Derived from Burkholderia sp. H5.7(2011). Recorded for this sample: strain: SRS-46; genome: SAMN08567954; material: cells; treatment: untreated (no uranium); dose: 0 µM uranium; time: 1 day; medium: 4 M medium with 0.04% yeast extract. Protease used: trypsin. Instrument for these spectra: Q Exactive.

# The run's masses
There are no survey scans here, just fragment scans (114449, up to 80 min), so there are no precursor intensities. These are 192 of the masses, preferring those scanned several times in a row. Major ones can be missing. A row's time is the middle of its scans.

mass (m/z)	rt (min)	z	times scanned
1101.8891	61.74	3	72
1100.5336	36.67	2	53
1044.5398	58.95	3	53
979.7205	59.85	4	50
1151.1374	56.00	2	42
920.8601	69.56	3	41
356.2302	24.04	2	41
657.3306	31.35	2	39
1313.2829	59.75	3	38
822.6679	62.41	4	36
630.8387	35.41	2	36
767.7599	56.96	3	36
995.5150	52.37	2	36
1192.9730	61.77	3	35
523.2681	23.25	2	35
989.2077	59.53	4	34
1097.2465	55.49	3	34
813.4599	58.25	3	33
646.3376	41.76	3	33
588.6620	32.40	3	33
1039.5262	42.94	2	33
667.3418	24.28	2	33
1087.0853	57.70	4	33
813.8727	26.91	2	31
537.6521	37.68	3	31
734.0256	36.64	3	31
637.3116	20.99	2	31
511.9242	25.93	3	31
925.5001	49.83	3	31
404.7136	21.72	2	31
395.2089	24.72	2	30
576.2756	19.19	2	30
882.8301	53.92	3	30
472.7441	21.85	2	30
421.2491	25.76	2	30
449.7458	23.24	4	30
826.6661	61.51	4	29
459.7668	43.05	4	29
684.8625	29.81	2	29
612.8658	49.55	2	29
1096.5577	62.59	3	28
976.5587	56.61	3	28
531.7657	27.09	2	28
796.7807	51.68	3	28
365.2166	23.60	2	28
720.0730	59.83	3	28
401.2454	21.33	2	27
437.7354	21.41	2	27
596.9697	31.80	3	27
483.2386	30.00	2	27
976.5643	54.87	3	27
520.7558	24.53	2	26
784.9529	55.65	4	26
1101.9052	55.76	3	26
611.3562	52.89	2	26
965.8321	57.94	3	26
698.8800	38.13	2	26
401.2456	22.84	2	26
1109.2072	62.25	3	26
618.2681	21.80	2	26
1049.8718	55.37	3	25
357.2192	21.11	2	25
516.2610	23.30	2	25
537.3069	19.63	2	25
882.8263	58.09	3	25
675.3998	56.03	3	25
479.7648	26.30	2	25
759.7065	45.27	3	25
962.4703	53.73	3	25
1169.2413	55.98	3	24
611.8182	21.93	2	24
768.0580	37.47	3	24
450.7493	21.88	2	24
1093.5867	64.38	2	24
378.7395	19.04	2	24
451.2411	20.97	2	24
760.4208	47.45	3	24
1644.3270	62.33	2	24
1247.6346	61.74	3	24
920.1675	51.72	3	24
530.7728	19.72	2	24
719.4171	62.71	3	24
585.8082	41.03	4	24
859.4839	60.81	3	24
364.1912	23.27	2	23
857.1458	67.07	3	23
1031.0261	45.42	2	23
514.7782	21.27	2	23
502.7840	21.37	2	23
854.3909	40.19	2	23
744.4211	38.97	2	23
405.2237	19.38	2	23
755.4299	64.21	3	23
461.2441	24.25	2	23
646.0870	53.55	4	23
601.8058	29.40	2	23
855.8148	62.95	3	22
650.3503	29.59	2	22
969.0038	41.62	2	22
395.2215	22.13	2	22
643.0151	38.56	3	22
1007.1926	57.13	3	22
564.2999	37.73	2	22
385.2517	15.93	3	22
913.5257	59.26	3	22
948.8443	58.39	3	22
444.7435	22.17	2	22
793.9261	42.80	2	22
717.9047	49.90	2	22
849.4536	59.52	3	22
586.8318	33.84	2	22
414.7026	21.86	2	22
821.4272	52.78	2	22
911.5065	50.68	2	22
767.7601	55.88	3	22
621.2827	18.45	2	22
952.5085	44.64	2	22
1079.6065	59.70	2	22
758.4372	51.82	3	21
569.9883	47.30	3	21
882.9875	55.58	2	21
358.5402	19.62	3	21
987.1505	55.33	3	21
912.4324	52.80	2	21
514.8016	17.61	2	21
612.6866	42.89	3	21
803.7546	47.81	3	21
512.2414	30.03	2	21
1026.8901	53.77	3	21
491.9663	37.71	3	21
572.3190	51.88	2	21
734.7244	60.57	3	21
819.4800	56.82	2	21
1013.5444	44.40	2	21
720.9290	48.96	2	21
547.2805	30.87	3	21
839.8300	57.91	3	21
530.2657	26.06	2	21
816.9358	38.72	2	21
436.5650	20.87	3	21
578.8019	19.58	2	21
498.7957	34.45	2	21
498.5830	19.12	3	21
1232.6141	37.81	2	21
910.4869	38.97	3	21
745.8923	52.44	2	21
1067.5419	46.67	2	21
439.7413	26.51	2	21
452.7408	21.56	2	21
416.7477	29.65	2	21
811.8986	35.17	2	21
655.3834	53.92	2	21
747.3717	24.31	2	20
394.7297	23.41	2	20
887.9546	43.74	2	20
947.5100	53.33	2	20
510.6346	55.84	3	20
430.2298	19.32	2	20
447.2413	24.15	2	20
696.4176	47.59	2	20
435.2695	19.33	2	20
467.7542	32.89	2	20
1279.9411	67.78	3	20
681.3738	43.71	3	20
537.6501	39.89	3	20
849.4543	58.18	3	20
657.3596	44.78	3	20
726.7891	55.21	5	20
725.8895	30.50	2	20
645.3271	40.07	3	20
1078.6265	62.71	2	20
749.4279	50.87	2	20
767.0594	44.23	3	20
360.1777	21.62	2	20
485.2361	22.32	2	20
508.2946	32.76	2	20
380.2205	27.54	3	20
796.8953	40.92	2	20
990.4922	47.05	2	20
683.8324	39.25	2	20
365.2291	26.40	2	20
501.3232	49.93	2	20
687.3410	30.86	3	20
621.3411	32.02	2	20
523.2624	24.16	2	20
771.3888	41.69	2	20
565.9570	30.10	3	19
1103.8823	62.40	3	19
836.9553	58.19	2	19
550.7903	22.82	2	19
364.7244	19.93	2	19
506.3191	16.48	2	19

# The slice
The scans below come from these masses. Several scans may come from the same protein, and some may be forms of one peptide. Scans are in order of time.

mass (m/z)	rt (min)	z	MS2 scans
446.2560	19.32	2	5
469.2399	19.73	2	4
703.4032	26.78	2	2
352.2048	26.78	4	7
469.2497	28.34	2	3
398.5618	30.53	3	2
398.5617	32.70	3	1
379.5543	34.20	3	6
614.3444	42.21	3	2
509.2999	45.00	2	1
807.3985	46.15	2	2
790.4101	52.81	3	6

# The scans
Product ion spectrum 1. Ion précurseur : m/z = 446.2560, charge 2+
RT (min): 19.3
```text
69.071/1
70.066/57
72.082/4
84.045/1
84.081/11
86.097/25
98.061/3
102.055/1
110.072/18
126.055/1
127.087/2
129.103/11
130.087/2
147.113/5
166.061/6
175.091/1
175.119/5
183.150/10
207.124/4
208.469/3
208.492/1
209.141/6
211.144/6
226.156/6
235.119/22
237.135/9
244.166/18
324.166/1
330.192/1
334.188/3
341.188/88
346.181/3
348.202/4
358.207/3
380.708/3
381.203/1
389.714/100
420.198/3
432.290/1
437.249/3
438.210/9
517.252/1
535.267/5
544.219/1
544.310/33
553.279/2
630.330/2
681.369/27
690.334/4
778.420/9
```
Interpreted peaks: 147.113: y1, 244.166: y2, 358.207: y3, 544.310: y5, 681.369: y6, 341.188: y6^2, 778.420: y7, 389.714: y7^2, 211.144: b2, 348.202: b3, 129.103: y1-H2O, 130.087: y1-NH3, 226.156: y2-H2O, 380.708: y7-H2O^2, 381.203: y7-NH3^2, 330.192: b3-H2O, 630.330: b6-H2O, 183.150: a2, 437.249: precursor-H2O^2, 207.124: PH-CO internal, 209.141: HV-CO internal, 235.119: PH internal, 237.135: HV internal, 324.166: HVS internal, 334.188: PHV internal, 438.210: HVSN internal, 535.267: PHVSN internal, 70.066: immonium P, 72.082: immonium V, 84.081: immonium K-NH3, 86.097: immonium L/I, 110.072: immonium H
Peptide: IPHVSNPK
Assignment confidence: confident, 99%
Source protein: Glutamine synthetase (glnA, A0A2S8IMW0, Burkholderia cepacia)

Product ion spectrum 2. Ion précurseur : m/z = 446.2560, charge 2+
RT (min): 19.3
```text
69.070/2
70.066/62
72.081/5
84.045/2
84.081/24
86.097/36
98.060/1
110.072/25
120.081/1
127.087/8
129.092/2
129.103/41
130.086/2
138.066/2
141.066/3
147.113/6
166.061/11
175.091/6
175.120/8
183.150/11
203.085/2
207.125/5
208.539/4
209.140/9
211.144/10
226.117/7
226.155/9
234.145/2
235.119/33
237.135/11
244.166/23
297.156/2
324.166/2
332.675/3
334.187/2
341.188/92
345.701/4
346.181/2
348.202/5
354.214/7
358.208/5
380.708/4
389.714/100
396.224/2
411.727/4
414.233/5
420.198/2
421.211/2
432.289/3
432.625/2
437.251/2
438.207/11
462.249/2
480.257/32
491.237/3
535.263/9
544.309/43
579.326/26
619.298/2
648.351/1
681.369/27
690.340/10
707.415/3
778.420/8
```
Same precursor as scan 1 and at about the same time. The peaks in common include that scan's y1, y2, y3, y5, y6, y6^2, y7 and y7^2.
Interpreted peaks: 147.113: y1, 244.166: y2, 358.208: y3, 544.309: y5, 681.369: y6, 341.188: y6^2, 778.420: y7, 389.714: y7^2, 211.144: b2, 348.202: b3, 648.351: b6, 129.103: y1-H2O, 130.086: y1-NH3, 226.155: y2-H2O, 332.675: y6-NH3^2, 380.708: y7-H2O^2, 183.150: a2, 437.251: precursor-H2O^2, 207.125: PH-CO internal, 209.140: HV-CO internal, 235.119: PH internal, 237.135: HV internal, 324.166: HVS internal, 334.187: PHV internal, 438.207: HVSN internal, 535.263: PHVSN internal, 70.066: immonium P, 72.081: immonium V, 84.081: immonium K-NH3, 86.097: immonium L/I, 110.072: immonium H
Peptide: IPHVSNPK
Assignment confidence: confident, 99%
Source protein: Glutamine synthetase (glnA, A0A2S8IMW0, Burkholderia cepacia)

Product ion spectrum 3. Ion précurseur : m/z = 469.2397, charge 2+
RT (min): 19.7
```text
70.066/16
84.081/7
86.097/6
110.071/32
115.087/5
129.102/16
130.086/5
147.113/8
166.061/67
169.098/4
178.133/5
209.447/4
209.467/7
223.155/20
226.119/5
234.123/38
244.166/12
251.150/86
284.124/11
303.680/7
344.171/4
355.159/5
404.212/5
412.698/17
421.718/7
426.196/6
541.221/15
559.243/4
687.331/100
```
Interpreted peaks: 147.113: y1, 404.212: y4, 687.331: y7, 344.171: y7^2, 412.698: y8^2, 251.150: b2, 129.102: y1-H2O, 130.086: y1-NH3, 223.155: a2, 284.124: PGE internal, 355.159: PGEA internal, 426.196: PGEAA internal, 541.221: PGEAAD internal, 70.066: immonium P, 84.081: immonium K-NH3, 86.097: immonium L/I, 110.071: immonium H
Peptide: IHPGEAADK
Assignment confidence: fairly confident, 95%
Source protein: Glutamine synthetase (glnA, A0A2S8IMW0, Burkholderia cepacia)

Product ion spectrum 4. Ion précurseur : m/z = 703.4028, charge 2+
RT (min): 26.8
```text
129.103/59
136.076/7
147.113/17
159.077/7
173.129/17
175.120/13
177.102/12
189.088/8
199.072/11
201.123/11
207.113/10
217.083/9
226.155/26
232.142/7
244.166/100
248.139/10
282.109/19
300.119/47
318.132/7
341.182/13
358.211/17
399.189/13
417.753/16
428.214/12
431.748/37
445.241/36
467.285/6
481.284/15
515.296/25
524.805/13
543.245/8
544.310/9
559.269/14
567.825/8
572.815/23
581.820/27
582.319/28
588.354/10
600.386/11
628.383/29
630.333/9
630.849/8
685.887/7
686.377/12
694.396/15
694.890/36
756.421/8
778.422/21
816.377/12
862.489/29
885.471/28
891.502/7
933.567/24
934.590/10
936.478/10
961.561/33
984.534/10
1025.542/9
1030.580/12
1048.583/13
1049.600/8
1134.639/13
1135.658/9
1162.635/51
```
Relative to scan 1, this peptide measures about 514.29 Da heavier. The peaks in common include that scan's y1, y2, y3, y5, y6^2 and y7. Shifted by that mass: scan 1's b3 to 862.489 (b8 here).
Interpreted peaks: 147.113: y1, 244.166: y2, 358.211: y3, 445.241: y4, 544.310: y5, 341.182: y6^2, 778.422: y7, 891.502: y8, 159.077: b2, 515.296: b5, 628.383: b6, 862.489: b8, 431.748: b8^2, 961.561: b9, 481.284: b9^2, 1048.583: b10, 524.805: b10^2, 1162.635: b11, 581.820: b11^2, 129.103: y1-H2O, 226.155: y2-H2O, 428.214: y4-NH3, 1030.580: b10-H2O, 572.815: b11-H2O^2, 600.386: a6, 933.567: a9, 1134.639: a11, 694.396: precursor-H2O^2, 694.890: precursor-NH3^2, 173.129: SI-CO internal, 201.123: SI internal, 582.319: b11^2 isotope
Peptide: SASIRIPHVSNPK
Assignment confidence: fairly confident, 95%
Source protein: Glutamine synthetase (glnA, A0A2S8IMW0, Burkholderia cepacia)

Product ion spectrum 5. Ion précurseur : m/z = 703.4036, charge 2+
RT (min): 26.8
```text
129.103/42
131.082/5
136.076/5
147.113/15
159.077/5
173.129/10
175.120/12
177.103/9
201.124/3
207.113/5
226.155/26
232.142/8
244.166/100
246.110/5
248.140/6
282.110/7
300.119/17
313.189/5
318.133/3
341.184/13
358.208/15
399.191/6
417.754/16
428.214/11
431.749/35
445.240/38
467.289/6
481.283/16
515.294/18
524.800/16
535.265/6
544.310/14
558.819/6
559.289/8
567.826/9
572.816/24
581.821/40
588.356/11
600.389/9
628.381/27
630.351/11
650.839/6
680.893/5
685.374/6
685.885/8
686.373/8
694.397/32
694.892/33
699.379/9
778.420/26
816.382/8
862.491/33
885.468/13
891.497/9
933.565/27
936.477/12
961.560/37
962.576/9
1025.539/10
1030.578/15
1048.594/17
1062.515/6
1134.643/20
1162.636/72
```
Same precursor as scan 4 and at about the same time. Shared peaks include scan 4's y1, y2, y3, y4, y5, y6^2, y7 and y8.
Interpreted peaks: 147.113: y1, 244.166: y2, 358.208: y3, 445.240: y4, 544.310: y5, 341.184: y6^2, 778.420: y7, 891.497: y8, 159.077: b2, 246.110: b3, 515.294: b5, 628.381: b6, 862.491: b8, 431.749: b8^2, 961.560: b9, 481.283: b9^2, 1048.594: b10, 524.800: b10^2, 1162.636: b11, 581.821: b11^2, 630.351: b12^2, 129.103: y1-H2O, 226.155: y2-H2O, 428.214: y4-NH3, 1030.578: b10-H2O, 572.816: b11-H2O^2, 131.082: a2, 933.565: a9, 1134.643: a11, 694.397: precursor-H2O^2, 694.892: precursor-NH3^2, 173.129: SI-CO internal, 201.124: SI internal, 535.265: PHVSN internal
Peptide: SASIRIPHVSNPK
Assignment confidence: confident, 99%
Source protein: Glutamine synthetase (glnA, A0A2S8IMW0, Burkholderia cepacia)

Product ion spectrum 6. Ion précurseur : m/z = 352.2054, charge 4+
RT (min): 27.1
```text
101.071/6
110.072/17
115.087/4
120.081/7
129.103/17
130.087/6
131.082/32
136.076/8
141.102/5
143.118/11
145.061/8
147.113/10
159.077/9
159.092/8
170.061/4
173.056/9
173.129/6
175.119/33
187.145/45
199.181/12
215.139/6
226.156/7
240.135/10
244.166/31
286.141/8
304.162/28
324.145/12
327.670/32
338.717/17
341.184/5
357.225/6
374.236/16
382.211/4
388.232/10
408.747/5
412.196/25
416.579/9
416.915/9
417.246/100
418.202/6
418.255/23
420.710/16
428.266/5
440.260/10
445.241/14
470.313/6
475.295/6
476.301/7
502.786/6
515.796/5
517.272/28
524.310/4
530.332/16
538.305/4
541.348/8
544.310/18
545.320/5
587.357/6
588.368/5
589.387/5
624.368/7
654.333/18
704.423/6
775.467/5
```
The same neutral mass as scan 5, in a different charge state and at about the same time. Shared peaks include scan 5's b2, y1, y2, y4, y5 and y6^2.
Interpreted peaks: 147.113: y1, 244.166: y2, 445.241: y4, 544.310: y5, 341.184: y6^2, 524.310: y9^2, 624.368: y11^2, 416.579: y11^3, 440.260: y12^3, 159.077: b2, 129.103: y1-H2O, 130.087: y1-NH3, 226.156: y2-H2O, 515.796: b10-H2O^2, 131.082: a2, 357.225: SIR internal, 470.313: SIRI internal, 110.072: immonium H, 416.915: y11^3 isotope
Peptide: SASIRIPHVSNPK
Assignment confidence: confident, 99%
Source protein: Glutamine synthetase (glnA, A0A2S8IMW0, Burkholderia cepacia)

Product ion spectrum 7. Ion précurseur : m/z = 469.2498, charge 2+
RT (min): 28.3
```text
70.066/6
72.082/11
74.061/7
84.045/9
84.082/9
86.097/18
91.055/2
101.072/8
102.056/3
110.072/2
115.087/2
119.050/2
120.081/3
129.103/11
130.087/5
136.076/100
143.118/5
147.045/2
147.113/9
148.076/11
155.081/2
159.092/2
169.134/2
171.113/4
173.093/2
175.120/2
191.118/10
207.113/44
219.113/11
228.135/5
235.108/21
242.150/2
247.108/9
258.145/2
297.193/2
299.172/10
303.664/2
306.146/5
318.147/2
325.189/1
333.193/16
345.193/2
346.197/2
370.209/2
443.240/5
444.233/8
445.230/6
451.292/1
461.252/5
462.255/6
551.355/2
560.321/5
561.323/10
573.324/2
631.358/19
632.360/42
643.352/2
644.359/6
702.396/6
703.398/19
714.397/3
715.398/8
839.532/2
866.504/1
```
Interpreted peaks: none made
Peptide: unknown

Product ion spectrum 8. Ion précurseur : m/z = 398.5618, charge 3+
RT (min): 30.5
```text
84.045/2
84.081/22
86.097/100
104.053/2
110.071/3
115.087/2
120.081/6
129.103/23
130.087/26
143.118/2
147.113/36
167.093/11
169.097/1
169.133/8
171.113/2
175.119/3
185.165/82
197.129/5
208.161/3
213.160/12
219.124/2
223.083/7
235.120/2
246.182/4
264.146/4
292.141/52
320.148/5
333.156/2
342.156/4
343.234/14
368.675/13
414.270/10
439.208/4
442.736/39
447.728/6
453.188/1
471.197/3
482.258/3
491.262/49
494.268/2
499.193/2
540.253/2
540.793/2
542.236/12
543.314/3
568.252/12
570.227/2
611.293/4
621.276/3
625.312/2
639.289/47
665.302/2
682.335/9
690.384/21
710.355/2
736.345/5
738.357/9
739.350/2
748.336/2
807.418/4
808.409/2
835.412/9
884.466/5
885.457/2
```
Interpreted peaks: 147.113: y1, 246.182: y2, 343.234: y3, 414.270: y4, 543.314: y5, 690.384: y6, 884.466: y7, 442.736: y7^2, 491.262: y8^2, 540.793: y9^2, 213.160: b2, 129.103: y1-H2O, 130.087: y1-NH3, 482.258: y8-H2O^2, 185.165: a2, 169.097: AP internal, 169.133: VP-CO internal, 197.129: VP internal, 264.146: PH(cam)-CO internal, 292.141: PH(cam) internal, 342.156: H(cam)F internal, 439.208: PH(cam)F internal, 453.188: H(cam)FE-H2O internal, 471.197: H(cam)FE internal, 542.236: H(cam)FEA internal, 568.252: PH(cam)FE internal, 639.289: PH(cam)FEA internal, 736.345: PH(cam)FEAP internal, 84.045: immonium E-H2O, 84.081: immonium K-NH3, 86.097: immonium L/I, 110.071: immonium H, 120.081: immonium F
Peptide: LVPH(cam)FEAPVK
Assignment confidence: leaning, 75%
Source protein: Glutamine synthetase (glnA, A0A2S8IMW0, Burkholderia cepacia), if the peptide is right

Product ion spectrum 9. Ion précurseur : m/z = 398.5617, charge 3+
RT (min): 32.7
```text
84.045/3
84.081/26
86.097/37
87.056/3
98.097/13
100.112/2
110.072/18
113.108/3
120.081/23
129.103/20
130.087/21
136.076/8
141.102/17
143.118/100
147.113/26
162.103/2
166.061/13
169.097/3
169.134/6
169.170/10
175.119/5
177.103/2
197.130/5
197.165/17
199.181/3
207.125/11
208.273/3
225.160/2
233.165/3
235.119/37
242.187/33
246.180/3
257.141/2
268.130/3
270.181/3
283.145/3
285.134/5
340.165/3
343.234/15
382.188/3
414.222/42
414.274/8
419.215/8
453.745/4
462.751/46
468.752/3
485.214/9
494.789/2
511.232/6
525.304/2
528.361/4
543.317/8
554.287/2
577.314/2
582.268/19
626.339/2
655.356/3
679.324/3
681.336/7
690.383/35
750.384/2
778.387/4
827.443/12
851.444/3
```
Interpreted peaks: 147.113: y1, 246.180: y2, 343.234: y3, 414.274: y4, 543.317: y5, 690.383: y6, 827.443: y7, 414.222: y7^2, 462.751: y8^2, 270.181: b2, 851.444: b7, 129.103: y1-H2O, 130.087: y1-NH3, 525.304: y5-H2O, 453.745: y8-H2O^2, 143.118: a1, 242.187: a2, 141.102: AP-CO internal, 169.097: AP internal, 169.134: VP-CO internal, 197.130: VP internal, 207.125: PH-CO internal, 235.119: PH internal, 257.141: HF-CO internal, 285.134: HF internal, 382.188: PHF internal, 485.214: HFEA internal, 511.232: PHFE internal, 582.268: PHFEA internal, 679.324: PHFEAP internal, 84.045: immonium E-H2O, 84.081: immonium K-NH3, 86.097: immonium L/I, 110.072: immonium H, 120.081: immonium F
Peptide: (cam)-LVPHFEAPVK
Assignment confidence: tentative, 60%
Source protein: Glutamine synthetase (glnA, A0A2S8IMW0, Burkholderia cepacia), if the peptide is right

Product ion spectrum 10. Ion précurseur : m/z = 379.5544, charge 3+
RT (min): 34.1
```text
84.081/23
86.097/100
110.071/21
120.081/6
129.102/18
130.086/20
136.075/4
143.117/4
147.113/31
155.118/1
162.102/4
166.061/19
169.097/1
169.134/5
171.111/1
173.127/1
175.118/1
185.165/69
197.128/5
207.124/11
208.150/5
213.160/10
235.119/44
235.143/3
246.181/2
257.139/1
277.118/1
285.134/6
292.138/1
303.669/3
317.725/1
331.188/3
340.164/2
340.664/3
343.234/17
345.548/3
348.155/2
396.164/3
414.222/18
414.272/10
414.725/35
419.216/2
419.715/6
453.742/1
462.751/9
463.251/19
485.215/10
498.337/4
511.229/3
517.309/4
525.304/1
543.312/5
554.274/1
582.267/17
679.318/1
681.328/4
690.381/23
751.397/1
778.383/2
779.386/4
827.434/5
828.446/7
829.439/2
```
Interpreted peaks: 147.113: y1, 246.181: y2, 343.234: y3, 414.272: y4, 543.312: y5, 690.381: y6, 827.434: y7, 414.222: y7^2, 462.751: y8^2, 213.160: b2, 129.102: y1-H2O, 130.086: y1-NH3, 525.304: y5-H2O, 453.742: y8-H2O^2, 185.165: a2, 169.097: AP internal, 169.134: VP-CO internal, 197.128: VP internal, 207.124: PH-CO internal, 235.119: PH internal, 257.139: HF-CO internal, 277.118: FE internal, 285.134: HF internal, 348.155: FEA internal, 485.215: HFEA internal, 511.229: PHFE internal, 582.267: PHFEA internal, 679.318: PHFEAP internal, 84.081: immonium K-NH3, 86.097: immonium L/I, 110.071: immonium H, 120.081: immonium F
Peptide: LVPHFEAPVK
Assignment confidence: confident, 99%
Source protein: Glutamine synthetase (glnA, A0A2S8IMW0, Burkholderia cepacia)

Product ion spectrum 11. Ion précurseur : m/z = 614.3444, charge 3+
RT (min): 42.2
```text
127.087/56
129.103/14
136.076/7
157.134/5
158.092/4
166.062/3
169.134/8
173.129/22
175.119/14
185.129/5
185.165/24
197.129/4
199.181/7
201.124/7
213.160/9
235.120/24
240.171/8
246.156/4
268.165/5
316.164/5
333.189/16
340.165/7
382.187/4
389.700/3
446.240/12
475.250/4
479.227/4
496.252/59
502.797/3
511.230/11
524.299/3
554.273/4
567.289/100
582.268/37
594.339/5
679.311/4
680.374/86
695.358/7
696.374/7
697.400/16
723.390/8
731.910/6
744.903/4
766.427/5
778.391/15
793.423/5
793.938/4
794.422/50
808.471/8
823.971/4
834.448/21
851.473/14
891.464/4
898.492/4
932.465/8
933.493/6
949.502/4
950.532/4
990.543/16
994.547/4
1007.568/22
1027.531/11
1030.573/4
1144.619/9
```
Interpreted peaks: 175.119: y1, 246.156: y2, 333.189: y3, 496.252: y4, 567.289: y5, 680.374: y6, 851.473: y7, 524.299: y9^2, 213.160: b2, 594.339: b5, 723.390: b6, 794.422: b7, 446.240: b8^2, 990.543: b9, 158.092: y1-NH3, 316.164: y3-NH3, 479.227: y4-NH3, 834.448: y7-NH3, 1030.573: y9-NH3, 1144.619: b10-NH3, 185.165: a2, 766.427: a7, 157.134: LA-CO internal, 169.134: VP-CO internal, 185.129: LA internal, 197.129: VP internal, 235.120: PH internal, 268.165: APV internal, 382.187: PHF internal, 511.230: PHFE internal, 582.268: PHFEA internal, 136.076: immonium Y
Peptide: LVPHFEAPVK(carb)LAYSAR
Assignment confidence: fairly confident, 90%
Source protein: Glutamine synthetase (glnA, A0A2S8IMW0, Burkholderia cepacia)

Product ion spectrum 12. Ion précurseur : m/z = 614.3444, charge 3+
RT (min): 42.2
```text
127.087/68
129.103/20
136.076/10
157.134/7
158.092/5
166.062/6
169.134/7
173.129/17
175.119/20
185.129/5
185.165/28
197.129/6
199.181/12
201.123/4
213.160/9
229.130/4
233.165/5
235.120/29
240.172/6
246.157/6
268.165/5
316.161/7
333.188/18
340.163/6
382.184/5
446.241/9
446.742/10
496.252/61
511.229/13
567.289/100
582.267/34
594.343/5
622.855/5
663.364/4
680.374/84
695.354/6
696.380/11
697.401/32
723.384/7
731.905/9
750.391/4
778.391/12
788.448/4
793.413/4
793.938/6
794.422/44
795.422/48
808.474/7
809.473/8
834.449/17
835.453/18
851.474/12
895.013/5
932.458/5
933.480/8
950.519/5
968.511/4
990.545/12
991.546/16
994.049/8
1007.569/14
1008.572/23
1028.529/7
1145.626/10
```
The same precursor as scan 11 and at about the same time. Shared peaks include that scan's b9, y1, y2, y3, y4, y5, y6 and y7.
Interpreted peaks: 175.119: y1, 246.157: y2, 333.188: y3, 496.252: y4, 567.289: y5, 680.374: y6, 851.474: y7, 213.160: b2, 594.343: b5, 723.384: b6, 794.422: b7, 446.241: b8^2, 990.545: b9, 158.092: y1-NH3, 229.130: y2-NH3, 316.161: y3-NH3, 834.449: y7-NH3, 185.165: a2, 157.134: LA-CO internal, 169.134: VP-CO internal, 185.129: LA internal, 197.129: VP internal, 235.120: PH internal, 268.165: APV internal, 511.229: PHFE internal, 582.267: PHFEA internal, 136.076: immonium Y, 835.453: y7-NH3 isotope
Peptide: LVPHFEAPVK(carb)LAYSAR
Assignment confidence: fairly confident, 90%
Source protein: Glutamine synthetase (glnA, A0A2S8IMW0, Burkholderia cepacia)

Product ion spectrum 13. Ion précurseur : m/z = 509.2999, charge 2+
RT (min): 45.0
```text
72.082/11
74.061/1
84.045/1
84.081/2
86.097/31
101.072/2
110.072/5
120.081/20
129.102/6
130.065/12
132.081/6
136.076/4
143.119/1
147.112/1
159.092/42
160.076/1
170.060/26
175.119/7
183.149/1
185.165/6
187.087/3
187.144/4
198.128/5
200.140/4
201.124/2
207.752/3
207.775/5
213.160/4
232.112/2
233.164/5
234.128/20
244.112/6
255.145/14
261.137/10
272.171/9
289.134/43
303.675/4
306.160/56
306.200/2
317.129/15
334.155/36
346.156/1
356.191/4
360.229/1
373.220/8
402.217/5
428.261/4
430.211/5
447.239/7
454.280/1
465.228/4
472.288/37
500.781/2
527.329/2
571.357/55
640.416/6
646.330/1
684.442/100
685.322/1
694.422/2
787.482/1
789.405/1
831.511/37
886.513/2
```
Interpreted peaks: 175.119: y1, 272.171: y2, 373.220: y3, 472.288: y4, 571.357: y5, 684.442: y6, 831.511: y7, 334.155: b2, 447.239: b3, 255.145: y2-NH3, 356.191: y3-NH3, 454.280: y4-H2O, 306.160: a2, 500.781: precursor-NH3^2, 185.165: LV-CO internal, 201.124: VT internal, 213.160: LV internal, 360.229: FLV internal, 72.082: immonium V, 74.061: immonium T, 86.097: immonium L/I, 120.081: immonium F, 159.092: immonium W
Peptide: WFLVVTPR
Assignment confidence: confident, 99%
Source protein: 4-diphosphocytidyl-2-C-methyl-D-erythritol kinase (ispE, A0AA88ZAG3, Burkholderia cepacia)

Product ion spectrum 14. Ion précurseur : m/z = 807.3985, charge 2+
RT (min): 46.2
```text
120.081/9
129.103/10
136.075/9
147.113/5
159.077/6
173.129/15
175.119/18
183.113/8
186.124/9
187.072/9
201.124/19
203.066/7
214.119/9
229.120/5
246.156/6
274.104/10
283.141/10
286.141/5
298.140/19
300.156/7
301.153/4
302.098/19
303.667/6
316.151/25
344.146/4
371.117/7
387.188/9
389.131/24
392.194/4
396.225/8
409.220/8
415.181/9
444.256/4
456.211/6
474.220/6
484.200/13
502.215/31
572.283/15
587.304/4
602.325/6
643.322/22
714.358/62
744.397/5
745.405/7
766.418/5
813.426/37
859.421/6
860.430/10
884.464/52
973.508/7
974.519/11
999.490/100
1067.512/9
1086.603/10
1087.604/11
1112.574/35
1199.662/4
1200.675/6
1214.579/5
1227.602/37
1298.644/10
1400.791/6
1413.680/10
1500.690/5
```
Interpreted peaks: 175.119: y1, 246.156: y2, 409.220: y3, 572.283: y4, 643.322: y5, 714.358: y6, 813.426: y7, 884.464: y8, 999.490: y9, 1112.574: y10, 1227.602: y11, 1298.644: y12, 1500.690: y14, 201.124: b2, 316.151: b3, 387.188: b4, 502.215: b5, 392.194: y3-NH3, 183.113: b2-H2O, 298.140: b3-H2O, 484.200: b5-H2O, 173.129: a2, 474.220: a5, 159.077: DA-CO internal, 187.072: DA internal, 203.066: SD internal, 229.120: DI internal, 274.104: SDA internal, 286.141: DAV internal, 300.156: ADI internal, 302.098: DAD internal, 344.146: DID internal, 389.131: SDAD internal, 415.181: DADI internal, 136.075: immonium Y
Peptide: LSDADIDAVAAYYAR
Assignment confidence: confident, 99%
Source protein: Cytochrome C (DPR02_37175, A0AAQ0F6D8, Burkholderia cepacia)
Another precursor seems to contribute: NVSLILLDAAGTPTAR [z=2] - 214.119: b2, 301.153: b3, 444.256: y4, 602.325: y6, 744.397: y8

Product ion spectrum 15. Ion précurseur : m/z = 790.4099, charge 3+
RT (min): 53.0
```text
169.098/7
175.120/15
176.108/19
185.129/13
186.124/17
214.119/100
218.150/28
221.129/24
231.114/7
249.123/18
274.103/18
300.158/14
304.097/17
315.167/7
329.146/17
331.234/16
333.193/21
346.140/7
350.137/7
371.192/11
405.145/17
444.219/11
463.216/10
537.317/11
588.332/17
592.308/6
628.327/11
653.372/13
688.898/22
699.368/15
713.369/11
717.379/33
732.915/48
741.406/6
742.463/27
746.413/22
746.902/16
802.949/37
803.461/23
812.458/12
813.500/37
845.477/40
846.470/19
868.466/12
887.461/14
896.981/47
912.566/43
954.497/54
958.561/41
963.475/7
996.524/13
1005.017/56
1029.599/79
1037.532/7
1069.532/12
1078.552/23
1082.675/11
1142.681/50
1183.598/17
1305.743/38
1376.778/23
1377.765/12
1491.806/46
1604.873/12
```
Interpreted peaks: 218.150: y2, 331.234: y3, 588.332: y5, 717.379: y6, 845.477: y7, 958.561: y8, 1029.599: y9, 1142.681: y10, 1305.743: y11, 653.372: y11^2, 1376.778: y12, 688.898: y12^2, 1491.806: y13, 746.413: y13^2, 1604.873: y14, 802.949: y14^2, 868.466: y15^2, 896.981: y16^2, 954.497: y17^2, 1005.017: y18^2, 1078.552: y19^2, 214.119: b3, 699.368: y6-H2O, 444.219: b5-H2O, 186.124: a3, 185.129: LA internal, 221.129: FT-CO internal, 231.114: FT-H2O internal, 249.123: FT internal, 274.103: TDG internal, 300.158: IDA internal, 304.097: DGM internal, 350.137: DAY internal, 371.192: QEL internal, 405.145: TDGM internal, 463.216: VFTD internal
Peptide: GGVFTDGMIDAYLALKEQELAK
Assignment confidence: tentative, 50%
Runners-up: GGVFTDGMLDAYLALKEQELAK (tentative, 50%)
Leucine and isoleucine cannot be told apart here.
Source protein: Glutamine synthetase (glnA, A0A2S8IMW0, Burkholderia cepacia)

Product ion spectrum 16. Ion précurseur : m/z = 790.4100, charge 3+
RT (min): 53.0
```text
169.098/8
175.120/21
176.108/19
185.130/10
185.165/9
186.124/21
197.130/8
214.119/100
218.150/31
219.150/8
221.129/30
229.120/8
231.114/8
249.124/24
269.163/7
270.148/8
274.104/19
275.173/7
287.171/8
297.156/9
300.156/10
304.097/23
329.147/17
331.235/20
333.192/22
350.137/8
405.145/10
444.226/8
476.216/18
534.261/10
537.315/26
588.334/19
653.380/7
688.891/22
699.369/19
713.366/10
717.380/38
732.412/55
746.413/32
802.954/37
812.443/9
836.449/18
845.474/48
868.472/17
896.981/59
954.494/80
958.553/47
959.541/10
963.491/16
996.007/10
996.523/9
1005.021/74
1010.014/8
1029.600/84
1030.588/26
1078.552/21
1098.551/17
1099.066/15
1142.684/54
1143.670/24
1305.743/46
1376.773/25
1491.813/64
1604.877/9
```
Interpreted peaks: 218.150: y2, 331.235: y3, 588.334: y5, 717.380: y6, 845.474: y7, 958.553: y8, 1029.600: y9, 1142.684: y10, 1305.743: y11, 653.380: y11^2, 1376.773: y12, 688.891: y12^2, 1491.813: y13, 746.413: y13^2, 1604.877: y14, 802.954: y14^2, 868.472: y15^2, 896.981: y16^2, 954.494: y17^2, 1005.021: y18^2, 1078.552: y19^2, 214.119: b3, 699.369: y6-H2O, 996.007: y18-H2O^2, 996.523: y18-NH3^2, 444.226: b5-H2O, 186.124: a3, 185.130: LA internal, 221.129: FT-CO internal, 229.120: ID internal, 231.114: FT-H2O internal, 249.124: FT internal, 274.104: TDG internal, 300.156: IDA internal, 304.097: DGM internal, 350.137: DAY internal, 405.145: TDGM internal
Peptide: GGVFTDGMIDAYLALKEQELAK
Assignment confidence: tentative, 50%
Runners-up: GGVFTDGMLDAYLALKEQELAK (tentative, 50%)
Leucine and isoleucine cannot be told apart here.
Source protein: Glutamine synthetase (glnA, A0A2S8IMW0, Burkholderia cepacia)

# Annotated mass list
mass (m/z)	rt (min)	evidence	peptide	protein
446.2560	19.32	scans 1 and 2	IPHVSNPK	glnA
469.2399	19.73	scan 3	IHPGEAADK	glnA
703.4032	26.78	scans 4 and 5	SASIRIPHVSNPK	glnA
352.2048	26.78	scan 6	SASIRIPHVSNPK	glnA
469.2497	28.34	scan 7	unassigned	-
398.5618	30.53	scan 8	LVPH(cam)FEAPVK (uncertain)	glnA, if the peptide is right
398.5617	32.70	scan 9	(cam)-LVPHFEAPVK (uncertain)	glnA, if the peptide is right
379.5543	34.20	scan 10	LVPHFEAPVK	glnA
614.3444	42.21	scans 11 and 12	LVPHFEAPVK(carb)LAYSAR	glnA
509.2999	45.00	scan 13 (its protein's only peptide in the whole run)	WFLVVTPR	ispE (rests on one peptide)
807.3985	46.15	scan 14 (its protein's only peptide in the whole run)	LSDADIDAVAAYYAR	Cytochrome C (A0AAQ0F6D8) (rests on one peptide)
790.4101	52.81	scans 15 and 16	GGVFTDGMIDAYLALKEQELAK (I or L uncertain)	glnA

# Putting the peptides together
- Scans 1, 2, 3, 4, 5, 6, 10, 11, 12, 15 and 16: 6 peptides of Glutamine synthetase (glnA, A0A2S8IMW0, Burkholderia cepacia). These scans cover residues 325-340, 343-355, 389-397 and 434-455 of its 471 residues. Scans 8 and 9 may belong here too.